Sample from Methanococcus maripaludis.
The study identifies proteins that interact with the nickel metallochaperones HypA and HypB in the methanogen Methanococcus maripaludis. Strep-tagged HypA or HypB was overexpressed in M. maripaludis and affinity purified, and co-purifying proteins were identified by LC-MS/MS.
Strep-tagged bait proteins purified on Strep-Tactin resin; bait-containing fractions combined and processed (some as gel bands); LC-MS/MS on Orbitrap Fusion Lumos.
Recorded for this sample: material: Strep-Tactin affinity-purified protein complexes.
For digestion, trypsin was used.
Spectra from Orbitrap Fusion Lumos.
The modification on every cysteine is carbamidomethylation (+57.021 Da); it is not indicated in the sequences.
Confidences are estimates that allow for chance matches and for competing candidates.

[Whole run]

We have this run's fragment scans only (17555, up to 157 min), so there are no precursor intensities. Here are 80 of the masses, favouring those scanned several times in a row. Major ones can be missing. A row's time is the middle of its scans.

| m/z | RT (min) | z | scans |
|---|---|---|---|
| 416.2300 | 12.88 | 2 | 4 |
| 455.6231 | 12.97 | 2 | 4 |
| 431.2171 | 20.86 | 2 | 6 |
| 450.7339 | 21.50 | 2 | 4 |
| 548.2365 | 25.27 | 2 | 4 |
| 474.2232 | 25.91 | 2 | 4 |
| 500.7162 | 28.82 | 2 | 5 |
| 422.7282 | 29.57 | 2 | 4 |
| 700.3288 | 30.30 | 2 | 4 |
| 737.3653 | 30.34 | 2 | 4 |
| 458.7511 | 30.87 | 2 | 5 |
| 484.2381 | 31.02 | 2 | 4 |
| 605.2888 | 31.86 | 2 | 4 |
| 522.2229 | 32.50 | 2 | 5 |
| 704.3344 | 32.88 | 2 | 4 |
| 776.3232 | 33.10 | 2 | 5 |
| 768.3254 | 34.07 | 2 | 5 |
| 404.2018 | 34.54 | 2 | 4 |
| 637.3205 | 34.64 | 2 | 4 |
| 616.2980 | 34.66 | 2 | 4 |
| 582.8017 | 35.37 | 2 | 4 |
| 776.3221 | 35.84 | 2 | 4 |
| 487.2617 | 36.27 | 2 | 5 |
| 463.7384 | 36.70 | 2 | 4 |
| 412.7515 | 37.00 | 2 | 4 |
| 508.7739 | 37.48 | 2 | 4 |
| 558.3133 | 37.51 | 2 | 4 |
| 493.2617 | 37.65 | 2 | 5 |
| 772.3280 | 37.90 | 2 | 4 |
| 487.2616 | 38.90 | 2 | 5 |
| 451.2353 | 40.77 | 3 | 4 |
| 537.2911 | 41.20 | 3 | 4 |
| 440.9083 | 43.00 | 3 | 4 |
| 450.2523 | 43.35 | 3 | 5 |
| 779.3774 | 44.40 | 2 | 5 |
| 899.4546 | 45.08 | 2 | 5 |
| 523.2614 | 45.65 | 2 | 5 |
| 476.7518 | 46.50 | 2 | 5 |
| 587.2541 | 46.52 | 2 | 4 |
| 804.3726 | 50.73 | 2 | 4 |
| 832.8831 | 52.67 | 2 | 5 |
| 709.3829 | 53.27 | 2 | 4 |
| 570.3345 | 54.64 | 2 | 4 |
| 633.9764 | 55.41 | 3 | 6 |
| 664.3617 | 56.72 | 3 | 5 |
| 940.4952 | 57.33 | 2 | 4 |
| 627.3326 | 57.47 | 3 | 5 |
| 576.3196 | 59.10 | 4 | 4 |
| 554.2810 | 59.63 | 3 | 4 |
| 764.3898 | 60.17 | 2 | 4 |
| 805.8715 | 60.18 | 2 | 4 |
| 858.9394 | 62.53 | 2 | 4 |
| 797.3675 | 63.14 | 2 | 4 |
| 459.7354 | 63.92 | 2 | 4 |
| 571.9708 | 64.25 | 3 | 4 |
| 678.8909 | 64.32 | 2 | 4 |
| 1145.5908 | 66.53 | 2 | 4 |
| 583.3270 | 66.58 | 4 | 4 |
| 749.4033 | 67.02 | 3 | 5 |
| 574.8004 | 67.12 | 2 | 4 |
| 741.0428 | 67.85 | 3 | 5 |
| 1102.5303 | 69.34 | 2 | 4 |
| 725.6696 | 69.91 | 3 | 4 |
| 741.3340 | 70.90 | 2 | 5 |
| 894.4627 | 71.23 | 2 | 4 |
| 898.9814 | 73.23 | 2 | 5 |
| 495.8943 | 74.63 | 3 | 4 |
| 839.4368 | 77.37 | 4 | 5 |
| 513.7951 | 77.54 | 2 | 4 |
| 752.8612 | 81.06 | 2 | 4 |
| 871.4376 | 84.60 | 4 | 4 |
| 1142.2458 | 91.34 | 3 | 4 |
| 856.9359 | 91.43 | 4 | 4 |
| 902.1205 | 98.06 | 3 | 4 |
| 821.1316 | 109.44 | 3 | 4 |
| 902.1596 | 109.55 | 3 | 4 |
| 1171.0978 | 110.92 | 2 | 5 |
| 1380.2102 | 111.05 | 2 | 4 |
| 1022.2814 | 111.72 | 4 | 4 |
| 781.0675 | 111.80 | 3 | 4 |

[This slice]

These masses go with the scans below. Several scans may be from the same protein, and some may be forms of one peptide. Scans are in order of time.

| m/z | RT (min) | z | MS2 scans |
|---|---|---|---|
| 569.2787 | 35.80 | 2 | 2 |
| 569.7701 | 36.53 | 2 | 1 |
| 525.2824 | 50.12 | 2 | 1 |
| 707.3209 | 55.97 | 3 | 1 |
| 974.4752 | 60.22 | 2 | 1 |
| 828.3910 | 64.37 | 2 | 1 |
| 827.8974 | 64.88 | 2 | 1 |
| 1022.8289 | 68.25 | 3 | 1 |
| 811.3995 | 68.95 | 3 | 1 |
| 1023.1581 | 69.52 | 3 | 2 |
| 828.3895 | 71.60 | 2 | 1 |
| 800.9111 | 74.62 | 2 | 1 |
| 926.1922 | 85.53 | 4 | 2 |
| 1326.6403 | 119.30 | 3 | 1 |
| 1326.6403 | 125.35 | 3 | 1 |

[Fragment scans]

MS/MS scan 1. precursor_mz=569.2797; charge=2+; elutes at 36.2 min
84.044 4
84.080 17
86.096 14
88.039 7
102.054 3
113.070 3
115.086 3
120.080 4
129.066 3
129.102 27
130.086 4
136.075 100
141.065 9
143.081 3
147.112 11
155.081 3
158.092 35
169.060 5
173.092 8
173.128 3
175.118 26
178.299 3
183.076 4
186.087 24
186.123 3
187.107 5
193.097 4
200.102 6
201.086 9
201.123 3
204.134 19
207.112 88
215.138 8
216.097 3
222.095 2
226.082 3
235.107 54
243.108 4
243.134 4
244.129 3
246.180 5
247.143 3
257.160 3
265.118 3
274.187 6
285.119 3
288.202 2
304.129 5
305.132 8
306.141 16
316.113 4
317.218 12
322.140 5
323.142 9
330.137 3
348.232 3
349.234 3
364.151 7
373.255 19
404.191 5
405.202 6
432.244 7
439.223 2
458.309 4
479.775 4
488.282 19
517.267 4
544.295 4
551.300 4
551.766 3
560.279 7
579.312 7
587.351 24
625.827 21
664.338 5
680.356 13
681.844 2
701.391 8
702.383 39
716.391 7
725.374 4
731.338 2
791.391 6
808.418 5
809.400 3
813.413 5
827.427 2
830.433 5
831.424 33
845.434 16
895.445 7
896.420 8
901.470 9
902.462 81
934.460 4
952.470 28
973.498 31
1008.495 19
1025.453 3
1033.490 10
Assignment: NAGSQTFDIGK
Assignment confidence: near certain, 99%
Next best: nothing close
Protein: S-layer protein (TIGR01564 family) (MMP0569, Q6LZQ5)
Ion assignments: a2 (158.092) | y9 (952.470) | y1-18 (129.102) | b2 (186.087) | y2 (204.134) | imm K-17 (84.080) | imm L/I (86.096) | y6 (680.356) | y3 (317.218) | y1 (147.112) | y4 (432.244) | imm D (88.039) | y5 (579.312) | internal TFD (364.151) | y8 (895.445) | y7-17 (791.391) | b2-17 (169.060) | y7 (808.418) | y2-17 (187.107) | y1-17 (130.086) | imm Q-17 (84.044) | y9-18 (934.460) | b3 (243.108) | imm F (120.080) | y2-18 (186.123) | b3-17 (226.082) | b4 (330.137) | internal AGS (216.097) | y8-18^2+ (439.223)

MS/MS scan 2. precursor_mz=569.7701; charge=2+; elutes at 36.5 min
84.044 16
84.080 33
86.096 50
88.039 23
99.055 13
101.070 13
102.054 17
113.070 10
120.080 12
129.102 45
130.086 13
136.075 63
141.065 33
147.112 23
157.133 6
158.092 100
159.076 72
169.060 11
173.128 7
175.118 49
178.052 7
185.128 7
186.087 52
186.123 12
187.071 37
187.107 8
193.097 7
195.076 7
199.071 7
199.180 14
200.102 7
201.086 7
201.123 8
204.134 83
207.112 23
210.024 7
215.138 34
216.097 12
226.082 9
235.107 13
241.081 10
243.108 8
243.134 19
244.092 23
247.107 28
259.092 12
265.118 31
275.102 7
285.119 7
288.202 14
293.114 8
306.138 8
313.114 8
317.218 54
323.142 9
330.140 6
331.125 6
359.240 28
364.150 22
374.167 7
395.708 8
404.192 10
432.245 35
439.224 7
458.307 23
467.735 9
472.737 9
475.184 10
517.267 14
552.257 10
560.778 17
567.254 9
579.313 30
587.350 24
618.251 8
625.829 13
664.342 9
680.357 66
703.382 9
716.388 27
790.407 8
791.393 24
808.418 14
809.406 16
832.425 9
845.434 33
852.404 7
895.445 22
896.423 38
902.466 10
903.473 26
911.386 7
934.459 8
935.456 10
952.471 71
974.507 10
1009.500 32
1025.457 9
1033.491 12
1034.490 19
Compared with scan 1, this peptide measures about 0.98 Da heavier. Shared peaks include that scan's y2, y3, y4, y5, y6, y7, y8 and y9. Moved by the same mass: scan 1's b2 to 187.071, b3 to 244.092, b4 to 331.125.
Assignment: N(+0.98)AGSQTFDIGK
Assignment confidence: very likely, 95%
Next best: nothing close
Protein: S-layer protein (TIGR01564 family) (MMP0569, Q6LZQ5)
Ion assignments: y2 (204.134) | a2 (159.076) | y9 (952.471) | y6 (680.357) | y3 (317.218) | imm L/I (86.096) | y1-18 (129.102) | b2 (187.071) | y4 (432.245) | imm K-17 (84.080) | y5 (579.313) | y7-17 (791.393) | y1 (147.112) | a1 (88.039) | b3 (244.092) | y8 (895.445) | internal TFD (364.150) | imm Q-17 (84.044) | y7 (808.418) | y1-17 (130.086) | imm Q (101.070) | y2-18 (186.123) | a3 (216.097) | imm F (120.080) | b2-18 (169.060) | y9-18^2+ (467.735) | b3-18 (226.082) | y2-17 (187.107) | y9-18 (934.459) | b4-18 (313.114) | y7-18^2+ (395.708) | y7-18 (790.407) | y8-18^2+ (439.224) | internal GSQT (374.167) | b4 (331.125)

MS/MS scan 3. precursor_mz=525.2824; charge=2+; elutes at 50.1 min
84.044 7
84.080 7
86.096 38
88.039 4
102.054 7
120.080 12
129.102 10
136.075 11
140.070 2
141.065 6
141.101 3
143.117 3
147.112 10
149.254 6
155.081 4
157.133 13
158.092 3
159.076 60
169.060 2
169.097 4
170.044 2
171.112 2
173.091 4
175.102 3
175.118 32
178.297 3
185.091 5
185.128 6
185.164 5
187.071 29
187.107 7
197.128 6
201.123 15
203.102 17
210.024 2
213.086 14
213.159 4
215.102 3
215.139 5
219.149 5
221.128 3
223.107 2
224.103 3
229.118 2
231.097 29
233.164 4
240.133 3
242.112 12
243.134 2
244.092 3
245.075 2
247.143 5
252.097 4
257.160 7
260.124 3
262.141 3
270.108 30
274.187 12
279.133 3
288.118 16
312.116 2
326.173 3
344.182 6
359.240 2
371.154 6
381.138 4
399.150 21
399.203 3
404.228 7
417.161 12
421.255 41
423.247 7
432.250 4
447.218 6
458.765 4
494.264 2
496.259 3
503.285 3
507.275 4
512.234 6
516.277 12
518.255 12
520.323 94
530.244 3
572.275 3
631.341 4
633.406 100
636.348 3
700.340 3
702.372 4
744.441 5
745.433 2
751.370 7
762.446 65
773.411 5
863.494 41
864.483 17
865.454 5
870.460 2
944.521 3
Assignment: DATEIVFVR
Assignment confidence: near certain, 99%
Next best: nothing close
Protein: S-layer protein (TIGR01564 family) (MMP0569, Q6LZQ5)
Ion assignments: y5 (633.406) | y4 (520.323) | y6 (762.446) | a2 (159.076) | y3 (421.255) | y7 (863.494) | imm L/I (86.096) | y1 (175.118) | b3-18 (270.108) | b2 (187.071) | internal TE (231.097) | b4-18 (399.150) | internal TE-28 (203.102) | b3 (288.118) | internal TE-18 (213.086) | y2 (274.187) | precursor-18^2+ (516.277) | imm F (120.080) | b4 (417.161) | y7-18^2+ (423.247) | y2-17 (257.160) | imm E-18 (84.044) | y3-17 (404.228) | imm E (102.054) | internal TEI (344.182) | b5-18 (512.234) | y6-18 (744.441) | internal VF (247.143) | internal IV-28 (185.164) | internal EI-28 (215.139) | internal VF-28 (219.149) | internal AT (173.091) | a1 (88.039) | y8-18^2+ (458.765) | y7^2+ (432.250) | internal AT-18 (155.081) | internal IV (213.159) | y1-17 (158.092) | b5 (530.244) | a3 (260.124) | b2-18 (169.060) | internal EI (243.134)

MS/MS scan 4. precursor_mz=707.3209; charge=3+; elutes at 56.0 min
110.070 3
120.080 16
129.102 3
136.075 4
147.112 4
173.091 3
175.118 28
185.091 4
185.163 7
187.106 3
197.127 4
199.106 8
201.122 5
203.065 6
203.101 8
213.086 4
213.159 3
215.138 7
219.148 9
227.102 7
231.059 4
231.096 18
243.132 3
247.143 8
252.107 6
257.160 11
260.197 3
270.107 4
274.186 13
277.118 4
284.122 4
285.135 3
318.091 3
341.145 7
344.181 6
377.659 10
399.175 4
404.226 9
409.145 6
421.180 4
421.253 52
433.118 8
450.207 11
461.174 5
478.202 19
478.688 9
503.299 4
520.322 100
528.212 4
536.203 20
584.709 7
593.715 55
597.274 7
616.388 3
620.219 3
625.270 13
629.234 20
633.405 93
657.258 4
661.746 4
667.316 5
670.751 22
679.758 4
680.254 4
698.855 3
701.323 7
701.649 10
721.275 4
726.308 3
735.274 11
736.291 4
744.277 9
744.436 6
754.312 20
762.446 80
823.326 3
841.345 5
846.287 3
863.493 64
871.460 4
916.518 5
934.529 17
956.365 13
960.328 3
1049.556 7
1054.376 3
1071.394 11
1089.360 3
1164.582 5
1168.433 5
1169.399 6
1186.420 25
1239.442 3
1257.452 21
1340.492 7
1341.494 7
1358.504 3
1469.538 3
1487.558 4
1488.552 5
Compared with scan 3, the neutral mass is about 1070.39 Da heavier. Recurring here: scan 3's y1, y2, y3, y4, y5, y6 and y7. Moved by the same mass: that scan's b2 to 1257.452 (b11 here), b3 to 1358.504 (b12 here), b4 to 1487.558 (b13 here).
Assignment: PENHFESDDDATEIVFVR
Assignment confidence: near certain, 99%
Next best: nothing close
Protein: S-layer protein (TIGR01564 family) (MMP0569, Q6LZQ5)
Ion assignments: y4 (520.322) | y5 (633.405) | y6 (762.446) | y7 (863.493) | b10^2+ (593.715) | y3 (421.253) | y1 (175.118) | b10 (1186.420) | b12-18^2+ (670.751) | b11 (1257.452) | b11^2+ (629.234) | b6 (754.312) | b9^2+ (536.203) | b4 (478.202) | internal TE (231.096) | y8 (934.529) | imm F (120.080) | y2 (274.186) | b8 (956.365) | b5 (625.270) | b9 (1071.394) | a4 (450.207) | b13-18^2+ (735.274) | y2-17 (257.160) | b6^2+ (377.659) | precursor-17^3+ (701.649) | internal VF-28 (219.148) | y3-17 (404.226) | b13^2+ (744.277) | b8^2+ (478.688) | internal TE-28 (203.101) | internal SDDD (433.118) | a2 (199.106) | internal VF (247.143) | b10-18^2+ (584.709) | b2 (227.102) | b3 (341.145) | internal EI-28 (215.138) | b12-18 M+1 (1341.494) | a5 (597.274) | internal IV-28 (185.163) | y9 (1049.556) | b12-18 (1340.492) | precursor-18^3+ (701.323) | y6-18 (744.436) | b10-17 (1169.399) | internal SD (203.065) | internal TEI (344.181) | internal NH (252.107) | b7 (841.345) | y8-18 (916.518) | b13 M+1 (1488.552) | b4-17 (461.174) | y10 (1164.582) | b13 (1487.558) | internal TE-18 (213.086) | internal DD (231.059) | y4-17 (503.299) | b12^2+ M+1 (680.254) | internal NHF (399.175) | internal FE (277.118) | b12^2+ (679.758) | internal EI (243.132) | internal IV (213.159) | b11-18 (1239.442) | internal SDD (318.091) | imm H (110.070) | internal HF (285.135) | b12 (1358.504) | internal AT (173.091) | b13-18 (1469.538) | b7-18 (823.326) | b9-17 (1054.376)

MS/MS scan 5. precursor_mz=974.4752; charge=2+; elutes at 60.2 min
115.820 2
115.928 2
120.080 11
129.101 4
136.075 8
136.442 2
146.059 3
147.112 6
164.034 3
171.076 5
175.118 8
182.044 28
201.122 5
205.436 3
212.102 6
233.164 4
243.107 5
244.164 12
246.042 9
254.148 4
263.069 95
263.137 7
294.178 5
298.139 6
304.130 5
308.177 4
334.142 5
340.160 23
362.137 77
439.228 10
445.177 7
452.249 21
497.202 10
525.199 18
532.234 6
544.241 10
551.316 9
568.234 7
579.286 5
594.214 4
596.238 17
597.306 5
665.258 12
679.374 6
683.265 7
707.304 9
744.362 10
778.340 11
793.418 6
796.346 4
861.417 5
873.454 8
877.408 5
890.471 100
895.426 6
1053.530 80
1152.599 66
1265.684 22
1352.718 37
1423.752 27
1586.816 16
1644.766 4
Assignment: DM(+15.99)VYASIVYPNQVSAFK
Assignment confidence: near certain, 99%
Next best: nothing close
Protein: S-layer protein (TIGR01564 family) (MMP0569, Q6LZQ5)
Ion assignments: y8 (890.471) | b2 (263.069) | y9 (1053.530) | b3 (362.137) | y10 (1152.599) | y12 (1352.718) | y13 (1423.752) | internal PNQ (340.160) | y11 (1265.684) | y4 (452.249) | b4 (525.199) | b5 (596.238) | y14 (1586.816) | b6-18 (665.258) | imm F (120.080) | b7-18 (778.340) | internal PNQV (439.228) | a4 (497.202) | y5 (551.316) | imm Y (136.075) | b6 (683.265) | internal VY (263.137) | b3-64 (298.139) | b5-64 (532.234) | b8 (895.426) | y1 (147.112) | y6 (679.374) | internal PN (212.102) | y7 (793.418) | b8-18 (877.408) | y2 (294.178) | a3 (334.142) | internal NQ (243.107) | internal SI (201.122) | y1-18 (129.101) | b7 (796.346)

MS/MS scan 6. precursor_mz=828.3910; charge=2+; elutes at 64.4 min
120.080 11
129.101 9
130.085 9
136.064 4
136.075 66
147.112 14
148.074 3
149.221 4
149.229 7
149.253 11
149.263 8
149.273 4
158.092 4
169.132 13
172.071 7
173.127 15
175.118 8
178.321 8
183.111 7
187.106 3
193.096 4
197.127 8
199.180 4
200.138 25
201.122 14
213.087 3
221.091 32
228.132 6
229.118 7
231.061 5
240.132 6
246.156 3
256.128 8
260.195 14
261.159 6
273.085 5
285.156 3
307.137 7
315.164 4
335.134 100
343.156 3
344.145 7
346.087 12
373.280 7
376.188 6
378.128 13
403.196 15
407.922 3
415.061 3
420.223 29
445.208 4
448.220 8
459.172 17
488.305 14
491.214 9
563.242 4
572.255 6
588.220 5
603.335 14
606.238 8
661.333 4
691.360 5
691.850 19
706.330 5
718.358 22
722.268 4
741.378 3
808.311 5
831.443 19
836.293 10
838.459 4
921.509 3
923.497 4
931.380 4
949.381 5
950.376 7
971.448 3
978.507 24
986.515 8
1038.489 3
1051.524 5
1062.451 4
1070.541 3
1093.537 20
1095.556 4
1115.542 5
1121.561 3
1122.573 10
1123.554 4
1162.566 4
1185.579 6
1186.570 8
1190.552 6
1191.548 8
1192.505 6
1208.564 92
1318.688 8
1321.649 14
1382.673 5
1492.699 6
Assignment: YGNIN(+0.98)DFIDDDLIK
Assignment confidence: near certain, 99%
Next best: nothing close
Protein: S-layer protein (TIGR01564 family) (MMP0569, Q6LZQ5)
Ion assignments: b3 (335.134) | y10 (1208.564) | imm Y (136.075) | b2 (221.091) | a4 (420.223) | internal NI-28 (200.138) | y8 (978.507) | y6 (718.358) | y9 (1093.537) | y7 (831.443) | internal IDDD (459.172) | y4 (488.305) | y5 (603.335) | y1 (147.112) | y11 (1321.649) | internal IN(+0.98)-28 (201.122) | y2 (260.195) | internal N(+0.98)DF (378.128) | internal DDD (346.087) | imm F (120.080) | y1-17 (130.085) | internal IN(+0.98)DF (491.214) | y1-18 (129.101) | b4 (448.220) | y10-17 (1191.548) | y3 (373.280) | internal IN(+0.98) (229.118) | internal GN (172.071) | a3 (307.137) | internal IN(+0.98)D (344.145) | y10-18 (1190.552) | internal DFI (376.188) | y13 (1492.699) | internal NI (228.132) | internal FI (261.159) | b7-17 (808.311) | internal N(+0.98)D (231.061) | a2 (193.096) | b5 (563.242) | y11^2+ (661.333) | internal GNI (285.156)

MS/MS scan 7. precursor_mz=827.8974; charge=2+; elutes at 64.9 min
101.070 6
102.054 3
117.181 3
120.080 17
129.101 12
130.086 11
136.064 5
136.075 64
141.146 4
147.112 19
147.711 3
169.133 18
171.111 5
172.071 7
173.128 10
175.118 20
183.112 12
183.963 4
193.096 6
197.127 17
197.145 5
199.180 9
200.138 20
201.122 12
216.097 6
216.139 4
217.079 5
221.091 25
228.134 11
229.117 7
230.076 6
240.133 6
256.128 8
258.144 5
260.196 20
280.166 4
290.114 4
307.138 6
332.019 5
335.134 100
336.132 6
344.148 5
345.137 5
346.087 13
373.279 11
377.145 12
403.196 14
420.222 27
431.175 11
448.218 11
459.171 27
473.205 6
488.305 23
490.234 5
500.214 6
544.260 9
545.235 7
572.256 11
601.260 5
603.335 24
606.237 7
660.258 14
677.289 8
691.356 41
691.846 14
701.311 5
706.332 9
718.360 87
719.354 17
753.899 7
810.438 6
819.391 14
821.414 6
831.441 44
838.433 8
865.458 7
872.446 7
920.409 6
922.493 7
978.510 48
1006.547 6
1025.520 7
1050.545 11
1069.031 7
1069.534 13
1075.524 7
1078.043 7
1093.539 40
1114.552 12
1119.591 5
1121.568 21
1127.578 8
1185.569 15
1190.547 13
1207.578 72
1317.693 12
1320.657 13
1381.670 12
Against scan 6, the neutral mass is about 0.99 Da lighter. Recurring here: scan 6's y2, y3, y4, y5, y6, y7, y8 and y9. Shifted by that mass: that scan's y10 to 1207.578, y11 to 1320.657.
Assignment: YGNINDFIDDDLIK
Assignment confidence: near certain, 99%
Next best: nothing close
Protein: S-layer protein (TIGR01564 family) (MMP0569, Q6LZQ5)
Ion assignments: b3 (335.134) | y6 (718.360) | y10 (1207.578) | imm Y (136.075) | y8 (978.510) | y7 (831.441) | y9 (1093.539) | internal IDDD (459.171) | a4 (420.222) | b2 (221.091) | y5 (603.335) | y4 (488.305) | y2 (260.196) | internal NI-28 (200.138) | y1 (147.112) | imm F (120.080) | b6-17 (660.258) | precursor-17^2+ (819.391) | y10-17 (1190.547) | y11 (1320.657) | internal DDD (346.087) | y1-18 (129.101) | internal ID-28 (201.122) | internal NDF (377.145) | y3 (373.279) | b4 (448.218) | y1-17 (130.086) | internal NI (228.134) | b6 (677.289) | b5-17 (545.235) | internal GN (172.071) | y9-18 (1075.524) | internal ID (229.117) | b8-17 (920.409) | a2 (193.096) | a3 (307.138) | internal ND (230.076)

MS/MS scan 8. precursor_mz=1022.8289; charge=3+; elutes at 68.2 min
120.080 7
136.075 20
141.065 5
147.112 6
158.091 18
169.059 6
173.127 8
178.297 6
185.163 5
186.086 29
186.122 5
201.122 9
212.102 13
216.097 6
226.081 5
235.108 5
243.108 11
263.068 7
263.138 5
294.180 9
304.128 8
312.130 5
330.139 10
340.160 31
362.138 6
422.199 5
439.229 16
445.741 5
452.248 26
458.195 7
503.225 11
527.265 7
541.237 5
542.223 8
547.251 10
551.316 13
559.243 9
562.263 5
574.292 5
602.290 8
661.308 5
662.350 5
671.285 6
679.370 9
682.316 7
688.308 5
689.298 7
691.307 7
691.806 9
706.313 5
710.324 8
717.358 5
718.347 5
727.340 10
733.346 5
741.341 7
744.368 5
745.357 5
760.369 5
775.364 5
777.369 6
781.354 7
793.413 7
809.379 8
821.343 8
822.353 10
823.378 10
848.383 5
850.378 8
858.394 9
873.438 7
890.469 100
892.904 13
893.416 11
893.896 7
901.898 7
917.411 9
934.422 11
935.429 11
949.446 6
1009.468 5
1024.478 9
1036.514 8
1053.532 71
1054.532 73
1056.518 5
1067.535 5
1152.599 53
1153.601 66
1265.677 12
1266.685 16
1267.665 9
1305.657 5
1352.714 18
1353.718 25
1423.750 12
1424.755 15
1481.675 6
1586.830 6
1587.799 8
Against scan 5, the neutral mass is about 1118.53 Da heavier. Recurring here: scan 5's y6, y7, y8, y9, y10, y11, y12 and y13.
Assignment: NAGSQTFDIGKDM(+15.99)VYASIVYPNQVSAFK
Assignment confidence: near certain, 99%
Next best: nothing close
Protein: S-layer protein (TIGR01564 family) (MMP0569, Q6LZQ5)
Ion assignments: y8 (890.469) | y9 M+1 (1054.532) | y9 (1053.532) | y10 M+1 (1153.601) | y10 (1152.599) | internal PNQ (340.160) | b2 (186.086) | y4 (452.248) | y12 M+1 (1353.718) | imm Y (136.075) | a2 (158.091) | y12 (1352.714) | internal PNQV (439.229) | y11 M+1 (1266.685) | y13 M+1 (1424.755) | y5 (551.316) | internal PN (212.102) | y11 (1265.677) | y13 (1423.750) | internal YPNQ (503.225) | b3 (243.108) | b9 M+1 (935.429) | b9 (934.422) | b4 (330.139) | y2 (294.180) | b6 (559.243) | internal SI (201.122) | b13^2+ M+1 (691.806) | y6 (679.370) | y9-17 (1036.514) | b8 (821.343) | b6-17 (542.223) | internal SI-28 (173.127) | y9^2+ (527.265) | internal DM(+15.99) (263.068) | b13^2+ (691.307) | y7 (793.413) | y8-17 (873.438) | imm F (120.080) | b5 (458.195) | internal SQ (216.097) | internal DM(+15.99)V (362.138) | b2-17 (169.059) | y1 (147.112) | internal VY (263.138) | y8^2+ (445.741) | b6-18 (541.237) | y6-17 (662.350) | b7-18 (688.308) | internal YA (235.108) | internal GK (186.122) | b4-18 (312.130) | b3-17 (226.081) | b7 (706.313)

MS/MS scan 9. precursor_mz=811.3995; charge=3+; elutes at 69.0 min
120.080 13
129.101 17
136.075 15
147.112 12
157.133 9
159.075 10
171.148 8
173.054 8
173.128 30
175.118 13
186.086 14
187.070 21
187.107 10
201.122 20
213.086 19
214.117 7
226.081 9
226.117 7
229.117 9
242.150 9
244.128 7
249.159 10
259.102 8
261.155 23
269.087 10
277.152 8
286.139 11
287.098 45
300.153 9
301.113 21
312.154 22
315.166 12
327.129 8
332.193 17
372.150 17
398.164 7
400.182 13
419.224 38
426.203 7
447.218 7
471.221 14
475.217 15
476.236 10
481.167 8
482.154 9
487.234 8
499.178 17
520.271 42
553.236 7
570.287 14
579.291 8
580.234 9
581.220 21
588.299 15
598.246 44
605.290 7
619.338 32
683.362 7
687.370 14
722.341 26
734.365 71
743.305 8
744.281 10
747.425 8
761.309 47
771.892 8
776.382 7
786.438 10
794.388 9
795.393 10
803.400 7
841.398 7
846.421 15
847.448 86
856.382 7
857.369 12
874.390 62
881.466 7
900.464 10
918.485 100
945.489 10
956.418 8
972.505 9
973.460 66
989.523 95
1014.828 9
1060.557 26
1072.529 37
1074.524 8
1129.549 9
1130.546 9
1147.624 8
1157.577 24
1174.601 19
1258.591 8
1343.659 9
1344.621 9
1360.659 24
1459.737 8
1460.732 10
Assignment: N(+0.98)GNPDVYIVVGENAAALDVTSANK
Assignment confidence: very likely, 85%
Next best: NGN(+0.98)PDVYIVVGENAAALDVTSANK (long shot, 10%)
Localization is not certain.
Protein: S-layer protein (TIGR01564 family) (MMP0569, Q6LZQ5)
Ion assignments, assuming the first: y9 (918.485) | y10 (989.523) | y8 (847.448) | y7 (734.365) | b9 (973.460) | b8 (874.390) | b7 (761.309) | b3 (287.098) | b6 (598.246) | y5 (520.271) | y4 (419.224) | b10 (1072.529) | y6 (619.338) | internal VT-28 (173.128) | y11 (1060.557) | y12-17 (1157.577) | y14 (1360.659) | y2 (261.155) | internal PDV (312.154) | b6-17 (581.220) | internal GE (187.070) | internal GEN (301.113) | internal VT (201.122) | internal PD (213.086) | y12 (1174.601) | y1-18 (129.101) | b5 (499.178) | internal GENA (372.150) | y3 (332.193) | imm Y (136.075) | internal PDVYI (588.299) | internal PDVY (475.217) | internal NA (186.086) | internal PDVYIV (687.370) | internal VGEN (400.182) | b8-17 (857.369) | y3-17 (315.166) | y1 (147.112) | internal VGE (286.139) | b7-17 (744.281) | y15 M+1 (1460.732) | b3-18 (269.087) | internal YI-28 (249.159) | internal SA (159.075) | internal LD (229.117) | b6-18 (580.234) | b11 M+1 (1130.546) | b11 (1129.549) | y10-17 (972.505) | internal ALD (300.153) | b5-17 (482.154) | a3 (259.102) | y12-17^2+ (579.291) | b2 (173.054) | b12 (1258.591) | internal NPD (327.129) | internal YI (277.152) | b5-18 (481.167) | y15 (1459.737) | y2-17 (244.128) | internal AAA (214.117) | b8-18 (856.382)

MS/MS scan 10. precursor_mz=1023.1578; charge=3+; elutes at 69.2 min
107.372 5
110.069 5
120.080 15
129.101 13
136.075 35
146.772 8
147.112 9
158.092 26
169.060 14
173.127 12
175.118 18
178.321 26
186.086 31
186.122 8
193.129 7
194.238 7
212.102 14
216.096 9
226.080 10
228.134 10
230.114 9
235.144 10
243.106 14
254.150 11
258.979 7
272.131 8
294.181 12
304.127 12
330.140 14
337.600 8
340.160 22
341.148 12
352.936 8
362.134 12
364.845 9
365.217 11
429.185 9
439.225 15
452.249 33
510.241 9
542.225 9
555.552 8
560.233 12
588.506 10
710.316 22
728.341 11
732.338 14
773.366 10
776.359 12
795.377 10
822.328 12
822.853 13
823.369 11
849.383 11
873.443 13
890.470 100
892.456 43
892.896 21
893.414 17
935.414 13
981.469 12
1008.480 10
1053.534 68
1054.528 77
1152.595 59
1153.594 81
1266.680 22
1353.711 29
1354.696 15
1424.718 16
Compared with scan 8, the neutral mass is about 0.99 Da heavier. Shared peaks include scan 8's b3, b4, y1, y2, y4, y8, y9 and y10. Moved by the same mass: that scan's b6 to 560.233, b8 to 822.328, b9 to 935.414.
Assignment: NAGSQ(+0.98)TFDIGKDM(+15.99)VYASIVYPNQVSAFK
Assignment confidence: likely, 80%
Next best: nothing close
Protein: S-layer protein (TIGR01564 family) (MMP0569, Q6LZQ5), if the peptide is right
Ion assignments: y8 (890.470) | y10 M+1 (1153.594) | y9 M+1 (1054.528) | y9 (1053.534) | y10 (1152.595) | imm Y (136.075) | y4 (452.249) | b2 (186.086) | a2 (158.092) | internal PNQ (340.160) | b17-18^2+ (892.896) | internal PNQV (439.225) | imm F (120.080) | b4 (330.140) | b2-17 (169.060) | internal PN (212.102) | b14-18^2+ (732.338) | b3 (243.106) | y8-17 (873.443) | b9 (935.414) | b15^2+ (822.853) | y1-18 (129.101) | y2 (294.181) | b6 (560.233) | b8 (822.328) | b16-18^2+ (849.383) | y3 (365.217) | b3-17 (226.080) | internal QV (228.134) | y1 (147.112) | b6-18 (542.225) | internal AGS (216.096) | internal GK (186.122)

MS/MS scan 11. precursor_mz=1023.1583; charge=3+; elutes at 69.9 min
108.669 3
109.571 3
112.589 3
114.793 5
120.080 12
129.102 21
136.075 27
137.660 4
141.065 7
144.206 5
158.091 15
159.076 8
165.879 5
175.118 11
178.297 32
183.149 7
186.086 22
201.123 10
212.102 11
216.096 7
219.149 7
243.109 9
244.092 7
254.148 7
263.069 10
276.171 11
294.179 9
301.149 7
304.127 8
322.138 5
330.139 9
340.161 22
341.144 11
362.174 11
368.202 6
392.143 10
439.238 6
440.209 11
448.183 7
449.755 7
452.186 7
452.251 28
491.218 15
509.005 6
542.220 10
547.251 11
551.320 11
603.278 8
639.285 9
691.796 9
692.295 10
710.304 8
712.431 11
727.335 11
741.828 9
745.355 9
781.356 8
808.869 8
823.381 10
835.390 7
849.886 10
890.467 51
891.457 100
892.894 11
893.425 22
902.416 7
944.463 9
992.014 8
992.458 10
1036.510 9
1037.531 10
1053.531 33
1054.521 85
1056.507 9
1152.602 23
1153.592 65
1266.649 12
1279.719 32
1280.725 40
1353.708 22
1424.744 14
Assignment: NAGSQTFDIGKDM(+15.99)VYASIVYPN(+0.98)QVSAFK
Assignment confidence: toss-up, 45%
Next best: NAGSQTFDIGKDM(+15.99)VYASIVYPNQ(+0.98)VSAFK (toss-up, 45%)
Localization is not certain.
Protein: S-layer protein (TIGR01564 family) (MMP0569, Q6LZQ5)
Ion assignments, assuming the first: y8 (891.457) | y9 (1054.521) | y10 (1153.592) | y4 (452.251) | imm Y (136.075) | b2 (186.086) | y12 (1353.708) | y1-18 (129.102) | a2 (158.091) | y13 (1424.744) | imm F (120.080) | y5 (551.320) | internal PN(+0.98)Q (341.144) | y2-18 (276.171) | b17-17^2+ (892.894) | b6-17 (542.220) | y2 (294.179) | y9-18 (1036.510) | b3 (243.109) | b4 (330.139) | internal YAS-18 (304.127) | internal GKD (301.149) | internal GKDM(+15.99) (448.183) | internal YAS (322.138)

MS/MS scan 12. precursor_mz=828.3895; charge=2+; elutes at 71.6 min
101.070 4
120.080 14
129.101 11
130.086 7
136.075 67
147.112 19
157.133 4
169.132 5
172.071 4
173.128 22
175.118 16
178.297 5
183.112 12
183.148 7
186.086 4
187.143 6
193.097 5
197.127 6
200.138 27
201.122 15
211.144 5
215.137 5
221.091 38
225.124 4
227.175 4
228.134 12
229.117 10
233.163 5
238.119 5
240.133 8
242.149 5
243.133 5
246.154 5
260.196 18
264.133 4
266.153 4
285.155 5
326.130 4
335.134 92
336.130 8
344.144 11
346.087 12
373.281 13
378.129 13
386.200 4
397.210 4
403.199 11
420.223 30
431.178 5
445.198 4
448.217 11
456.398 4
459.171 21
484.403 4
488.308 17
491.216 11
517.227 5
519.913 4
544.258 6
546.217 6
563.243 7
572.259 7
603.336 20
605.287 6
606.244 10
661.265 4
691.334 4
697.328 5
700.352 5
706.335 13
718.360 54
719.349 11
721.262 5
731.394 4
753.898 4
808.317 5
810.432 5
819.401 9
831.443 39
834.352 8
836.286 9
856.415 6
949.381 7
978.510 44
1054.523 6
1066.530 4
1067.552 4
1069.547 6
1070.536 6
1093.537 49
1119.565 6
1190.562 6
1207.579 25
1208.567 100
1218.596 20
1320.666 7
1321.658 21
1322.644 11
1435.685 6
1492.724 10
Same precursor as scan 6, but 7 min later. Recurring here: scan 6's y5, y6, y7, y8, y9, y10, y11 and y13.
Assignment: YGNIN(+0.98)DFIDDDLIK
Assignment confidence: near certain, 99%
Next best: nothing close
Protein: S-layer protein (TIGR01564 family) (MMP0569, Q6LZQ5)
Ion assignments: y10 (1208.567) | b3 (335.134) | imm Y (136.075) | y6 (718.360) | y9 (1093.537) | y8 (978.510) | y7 (831.443) | b2 (221.091) | a4 (420.223) | internal NI-28 (200.138) | internal IDDD (459.171) | y11 (1321.658) | y5 (603.336) | y1 (147.112) | y2 (260.196) | y4 (488.308) | internal IN(+0.98)-28 (201.122) | imm F (120.080) | y3 (373.281) | internal N(+0.98)DF (378.129) | internal NI (228.134) | internal DDD (346.087) | internal IN(+0.98)D (344.144) | b4 (448.217) | y1-18 (129.101) | internal IN(+0.98)DF (491.216) | internal IN(+0.98) (229.117) | y13 (1492.724) | y1-17 (130.086) | b5 (563.243) | y12 (1435.685) | b5-17 (546.217) | y10-18 (1190.562) | internal GNI (285.155) | y6-18 (700.352) | a2 (193.097) | b7-17 (808.317) | internal GN (172.071) | internal LI (227.175)

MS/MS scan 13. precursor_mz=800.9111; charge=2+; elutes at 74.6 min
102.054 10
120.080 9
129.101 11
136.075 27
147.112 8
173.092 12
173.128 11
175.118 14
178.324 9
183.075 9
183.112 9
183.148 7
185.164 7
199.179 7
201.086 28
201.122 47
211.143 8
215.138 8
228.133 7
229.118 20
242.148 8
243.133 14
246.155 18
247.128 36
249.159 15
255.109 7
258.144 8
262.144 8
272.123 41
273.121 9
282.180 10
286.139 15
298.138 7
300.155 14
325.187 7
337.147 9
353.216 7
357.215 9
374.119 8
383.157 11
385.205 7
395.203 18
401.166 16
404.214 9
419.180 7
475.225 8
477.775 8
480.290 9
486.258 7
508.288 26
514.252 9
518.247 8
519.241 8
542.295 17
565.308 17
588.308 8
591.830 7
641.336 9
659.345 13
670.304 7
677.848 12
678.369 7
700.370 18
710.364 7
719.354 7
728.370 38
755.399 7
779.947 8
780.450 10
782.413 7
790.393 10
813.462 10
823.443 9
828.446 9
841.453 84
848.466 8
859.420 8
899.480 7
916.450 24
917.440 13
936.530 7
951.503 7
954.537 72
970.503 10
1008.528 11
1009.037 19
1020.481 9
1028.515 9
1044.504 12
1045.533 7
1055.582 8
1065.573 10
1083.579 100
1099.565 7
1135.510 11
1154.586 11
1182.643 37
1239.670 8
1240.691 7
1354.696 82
Assignment: SLGHLGYLLEVGDID
Assignment confidence: near certain, 99%
Next best: nothing close
Protein: S-layer protein (TIGR01564 family) (MMP0569, Q6LZQ5)
Ion assignments: b10 (1083.579) | b8 (841.453) | b13 (1354.696) | b9 (954.537) | b2 (201.122) | internal VGD (272.123) | b7 (728.370) | b11 (1182.643) | y2 (247.128) | imm Y (136.075) | b5 (508.288) | y2-18 (229.118) | b4 (395.203) | b10^2+ (542.295) | b6 (565.308) | y4-18 (401.166) | internal EVG (286.139) | internal LE (243.133) | b13^2+ (677.848) | a2 (173.128) | b10-18 (1065.573) | imm E (102.054) | a8 (813.462) | b2-18 (183.112) | a5 (480.290) | b8-18 (823.443) | y5 (518.247) | b12 (1239.670) | b3 (258.144) | b9^2+ (477.775) | a10 (1055.582) | internal LE-28 (215.138) | y4 (419.180) | internal VGDI (385.205) | b7-18 (710.364) | b11^2+ (591.830) | b9-18 (936.530)

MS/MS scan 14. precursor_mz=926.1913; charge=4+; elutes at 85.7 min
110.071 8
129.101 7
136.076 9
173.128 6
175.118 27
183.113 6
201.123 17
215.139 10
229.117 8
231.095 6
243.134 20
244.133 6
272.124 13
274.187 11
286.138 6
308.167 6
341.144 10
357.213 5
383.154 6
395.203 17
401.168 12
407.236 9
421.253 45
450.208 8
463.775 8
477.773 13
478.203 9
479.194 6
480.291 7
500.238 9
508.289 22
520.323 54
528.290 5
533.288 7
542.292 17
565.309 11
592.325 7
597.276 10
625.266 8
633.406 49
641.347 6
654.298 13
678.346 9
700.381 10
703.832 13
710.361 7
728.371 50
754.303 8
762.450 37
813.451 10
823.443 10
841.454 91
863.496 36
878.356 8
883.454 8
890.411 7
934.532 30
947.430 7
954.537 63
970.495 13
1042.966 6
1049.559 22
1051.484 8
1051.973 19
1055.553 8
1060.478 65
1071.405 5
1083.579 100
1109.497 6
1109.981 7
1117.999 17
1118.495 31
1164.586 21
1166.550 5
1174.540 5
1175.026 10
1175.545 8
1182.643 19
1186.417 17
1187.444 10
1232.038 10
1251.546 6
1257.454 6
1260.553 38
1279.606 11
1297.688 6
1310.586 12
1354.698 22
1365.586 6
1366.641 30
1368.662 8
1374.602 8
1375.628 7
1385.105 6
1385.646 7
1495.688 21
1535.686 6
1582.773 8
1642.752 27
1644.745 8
Relative to scan 4, the neutral mass is about 1581.80 Da heavier. Shared peaks include that scan's y3, y4, y5, y6, y7, y8, y9 and y10.
Assignment: SLGHLGYLLEVGDIDPENHFESDDDATEIVFVR
Assignment confidence: near certain, 99%
Next best: nothing close
Protein: S-layer protein (TIGR01564 family) (MMP0569, Q6LZQ5)
Ion assignments: b10 (1083.579) | b8 (841.454) | y18^2+ (1060.478) | b9 (954.537) | y4 (520.323) | b7 (728.371) | y5 (633.406) | y3 (421.253) | y22^2+ (1260.553) | y6 (762.450) | y7 (863.496) | y19^2+ M+1 (1118.495) | y8 (934.532) | y12 (1366.641) | y14 (1642.752) | y1 (175.118) | b13 (1354.698) | y9 (1049.559) | b5 (508.289) | y10 (1164.586) | y13 (1495.688) | internal LE (243.134) | y18-17^2+ (1051.973) | b11 (1182.643) | y19^2+ (1117.999) | b10^2+ (542.292) | b2 (201.123) | b4 (395.203) | b9^2+ (477.773) | internal VGD (272.124) | internal EVGD (401.168) | b6 (565.309) | y2 (274.187) | y11 (1279.606) | y21^2+ (1232.038) | internal PEN (341.144) | internal LE-28 (215.139) | b8-18 (823.443) | internal PENH (478.203) | imm Y (136.076) | imm H (110.071) | y18-18^2+ (1051.484) | internal EV (229.117) | internal PENHF (625.266) | y24^2+ (1374.602) | y15^2+ (890.411) | y16^2+ (947.430) | b7-18 (710.361) | b10-18^2+ (533.288) | a5 (480.291) | a2 (173.128) | internal EVG (286.138) | b2-18 (183.113) | y22-18^2+ (1251.546) | internal TE (231.095) | y20^2+ (1174.540)

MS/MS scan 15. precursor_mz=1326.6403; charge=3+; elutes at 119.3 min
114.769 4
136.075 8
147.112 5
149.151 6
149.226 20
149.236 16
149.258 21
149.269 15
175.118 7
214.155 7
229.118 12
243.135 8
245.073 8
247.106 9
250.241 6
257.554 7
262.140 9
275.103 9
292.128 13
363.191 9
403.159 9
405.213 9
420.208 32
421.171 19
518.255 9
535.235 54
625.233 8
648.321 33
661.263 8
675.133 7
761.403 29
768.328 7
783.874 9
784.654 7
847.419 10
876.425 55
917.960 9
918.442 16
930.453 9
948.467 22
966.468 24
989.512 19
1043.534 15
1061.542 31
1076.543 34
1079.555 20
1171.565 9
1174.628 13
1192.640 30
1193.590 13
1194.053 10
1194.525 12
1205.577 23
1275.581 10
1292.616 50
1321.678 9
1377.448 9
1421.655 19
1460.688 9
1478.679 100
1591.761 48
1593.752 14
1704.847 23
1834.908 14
Assignment: IGTLTYSETIIEDESTVEYQIIGESESIDLLDGTDK with an M+1 precursor
Assignment confidence: near certain, 99%
Next best: nothing close
Protein: S-layer protein (TIGR01564 family) (MMP0569, Q6LZQ5)
Ion assignments: y14 (1478.679) | y8 (876.425) | y5 (535.235) | y12 (1292.616) | y15 (1591.761) | y10 (1076.543) | y6 (648.321) | y4 (420.208) | b10-18 (1061.542) | b11 (1192.640) | y7 (761.403) | b9 (966.468) | y16 (1704.847) | y11 (1205.577) | b9-18 (948.467) | b10 (1079.555) | y9 (989.512) | y13 (1421.655) | internal EYQ (421.171) | b17-18 (1834.908) | internal YQ (292.128) | b11-18 (1174.628) | internal VE (229.118) | y12-17 (1275.581) | b8-18 (847.419) | y14-18 (1460.688) | b12 (1321.678) | y3 (363.191) | internal YQI (405.213) | internal EYQ-18 (403.159) | y2 (262.140) | imm Y (136.075) | internal IE (243.135) | y1 (147.112)

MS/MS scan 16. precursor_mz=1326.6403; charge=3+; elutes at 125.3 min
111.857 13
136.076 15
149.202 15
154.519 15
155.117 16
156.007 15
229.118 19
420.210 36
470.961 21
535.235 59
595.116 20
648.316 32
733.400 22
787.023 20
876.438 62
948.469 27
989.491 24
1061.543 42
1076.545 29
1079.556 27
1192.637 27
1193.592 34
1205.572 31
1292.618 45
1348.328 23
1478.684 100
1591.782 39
Assignment: IGTLTYSETIIEDESTVEYQIIGESESIDLLDGTDK with an M+1 precursor
Assignment confidence: very likely, 90%
Next best: nothing close
Protein: S-layer protein (TIGR01564 family) (MMP0569, Q6LZQ5)
Ion assignments: y14 (1478.684) | y8 (876.438) | y5 (535.235) | y12 (1292.618) | b10-18 (1061.543) | y15 (1591.782) | y4 (420.210) | y6 (648.316) | y11 (1205.572) | y10 (1076.545) | b10 (1079.556) | b9-18 (948.469) | b11 (1192.637) | y18-18^2+ (989.491) | internal VE (229.118) | imm Y (136.076)

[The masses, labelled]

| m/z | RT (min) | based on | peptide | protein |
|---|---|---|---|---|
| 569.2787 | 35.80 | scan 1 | NAGSQTFDIGK | S-layer protein (TIGR01564 family) (Q6LZQ5) |
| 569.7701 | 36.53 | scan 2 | N(+0.98)AGSQTFDIGK | S-layer protein (TIGR01564 family) (Q6LZQ5) |
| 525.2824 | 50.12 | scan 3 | DATEIVFVR | S-layer protein (TIGR01564 family) (Q6LZQ5) |
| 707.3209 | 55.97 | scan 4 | PENHFESDDDATEIVFVR | S-layer protein (TIGR01564 family) (Q6LZQ5) |
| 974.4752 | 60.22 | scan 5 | DM(+15.99)VYASIVYPNQVSAFK | S-layer protein (TIGR01564 family) (Q6LZQ5) |
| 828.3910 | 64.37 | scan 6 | YGNIN(+0.98)DFIDDDLIK | S-layer protein (TIGR01564 family) (Q6LZQ5) |
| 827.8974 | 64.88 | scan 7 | YGNINDFIDDDLIK | S-layer protein (TIGR01564 family) (Q6LZQ5) |
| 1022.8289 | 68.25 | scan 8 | NAGSQTFDIGKDM(+15.99)VYASIVYPNQVSAFK | S-layer protein (TIGR01564 family) (Q6LZQ5) |
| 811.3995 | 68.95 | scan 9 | N(+0.98)GNPDVYIVVGENAAALDVTSANK (site uncertain) | S-layer protein (TIGR01564 family) (Q6LZQ5) |
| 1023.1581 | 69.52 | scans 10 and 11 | NAGSQ(+0.98)TFDIGKDM(+15.99)VYASIVYPNQVSAFK (uncertain) | S-layer protein (TIGR01564 family) (Q6LZQ5), if the peptide is right |
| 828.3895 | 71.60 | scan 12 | YGNIN(+0.98)DFIDDDLIK | S-layer protein (TIGR01564 family) (Q6LZQ5) |
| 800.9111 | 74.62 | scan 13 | SLGHLGYLLEVGDID | S-layer protein (TIGR01564 family) (Q6LZQ5) |
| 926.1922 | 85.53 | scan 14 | SLGHLGYLLEVGDIDPENHFESDDDATEIVFVR | S-layer protein (TIGR01564 family) (Q6LZQ5) |
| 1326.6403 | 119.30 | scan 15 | IGTLTYSETIIEDESTVEYQIIGESESIDLLDGTDK with an M+1 precursor | S-layer protein (TIGR01564 family) (Q6LZQ5) |
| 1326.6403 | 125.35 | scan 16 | IGTLTYSETIIEDESTVEYQIIGESESIDLLDGTDK with an M+1 precursor | S-layer protein (TIGR01564 family) (Q6LZQ5) |

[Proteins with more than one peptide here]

- Scans 1, 2, 3, 4, 5, 6, 7, 8, 9, 11, 12, 13, 14, 15 and 16: 10 peptides of S-layer protein (TIGR01564 family) (MMP0569, Q6LZQ5). These scans cover residues 31-68, 73-108, 153-185 and 192-219 of its 528 residues. Scan 10 may belong here too.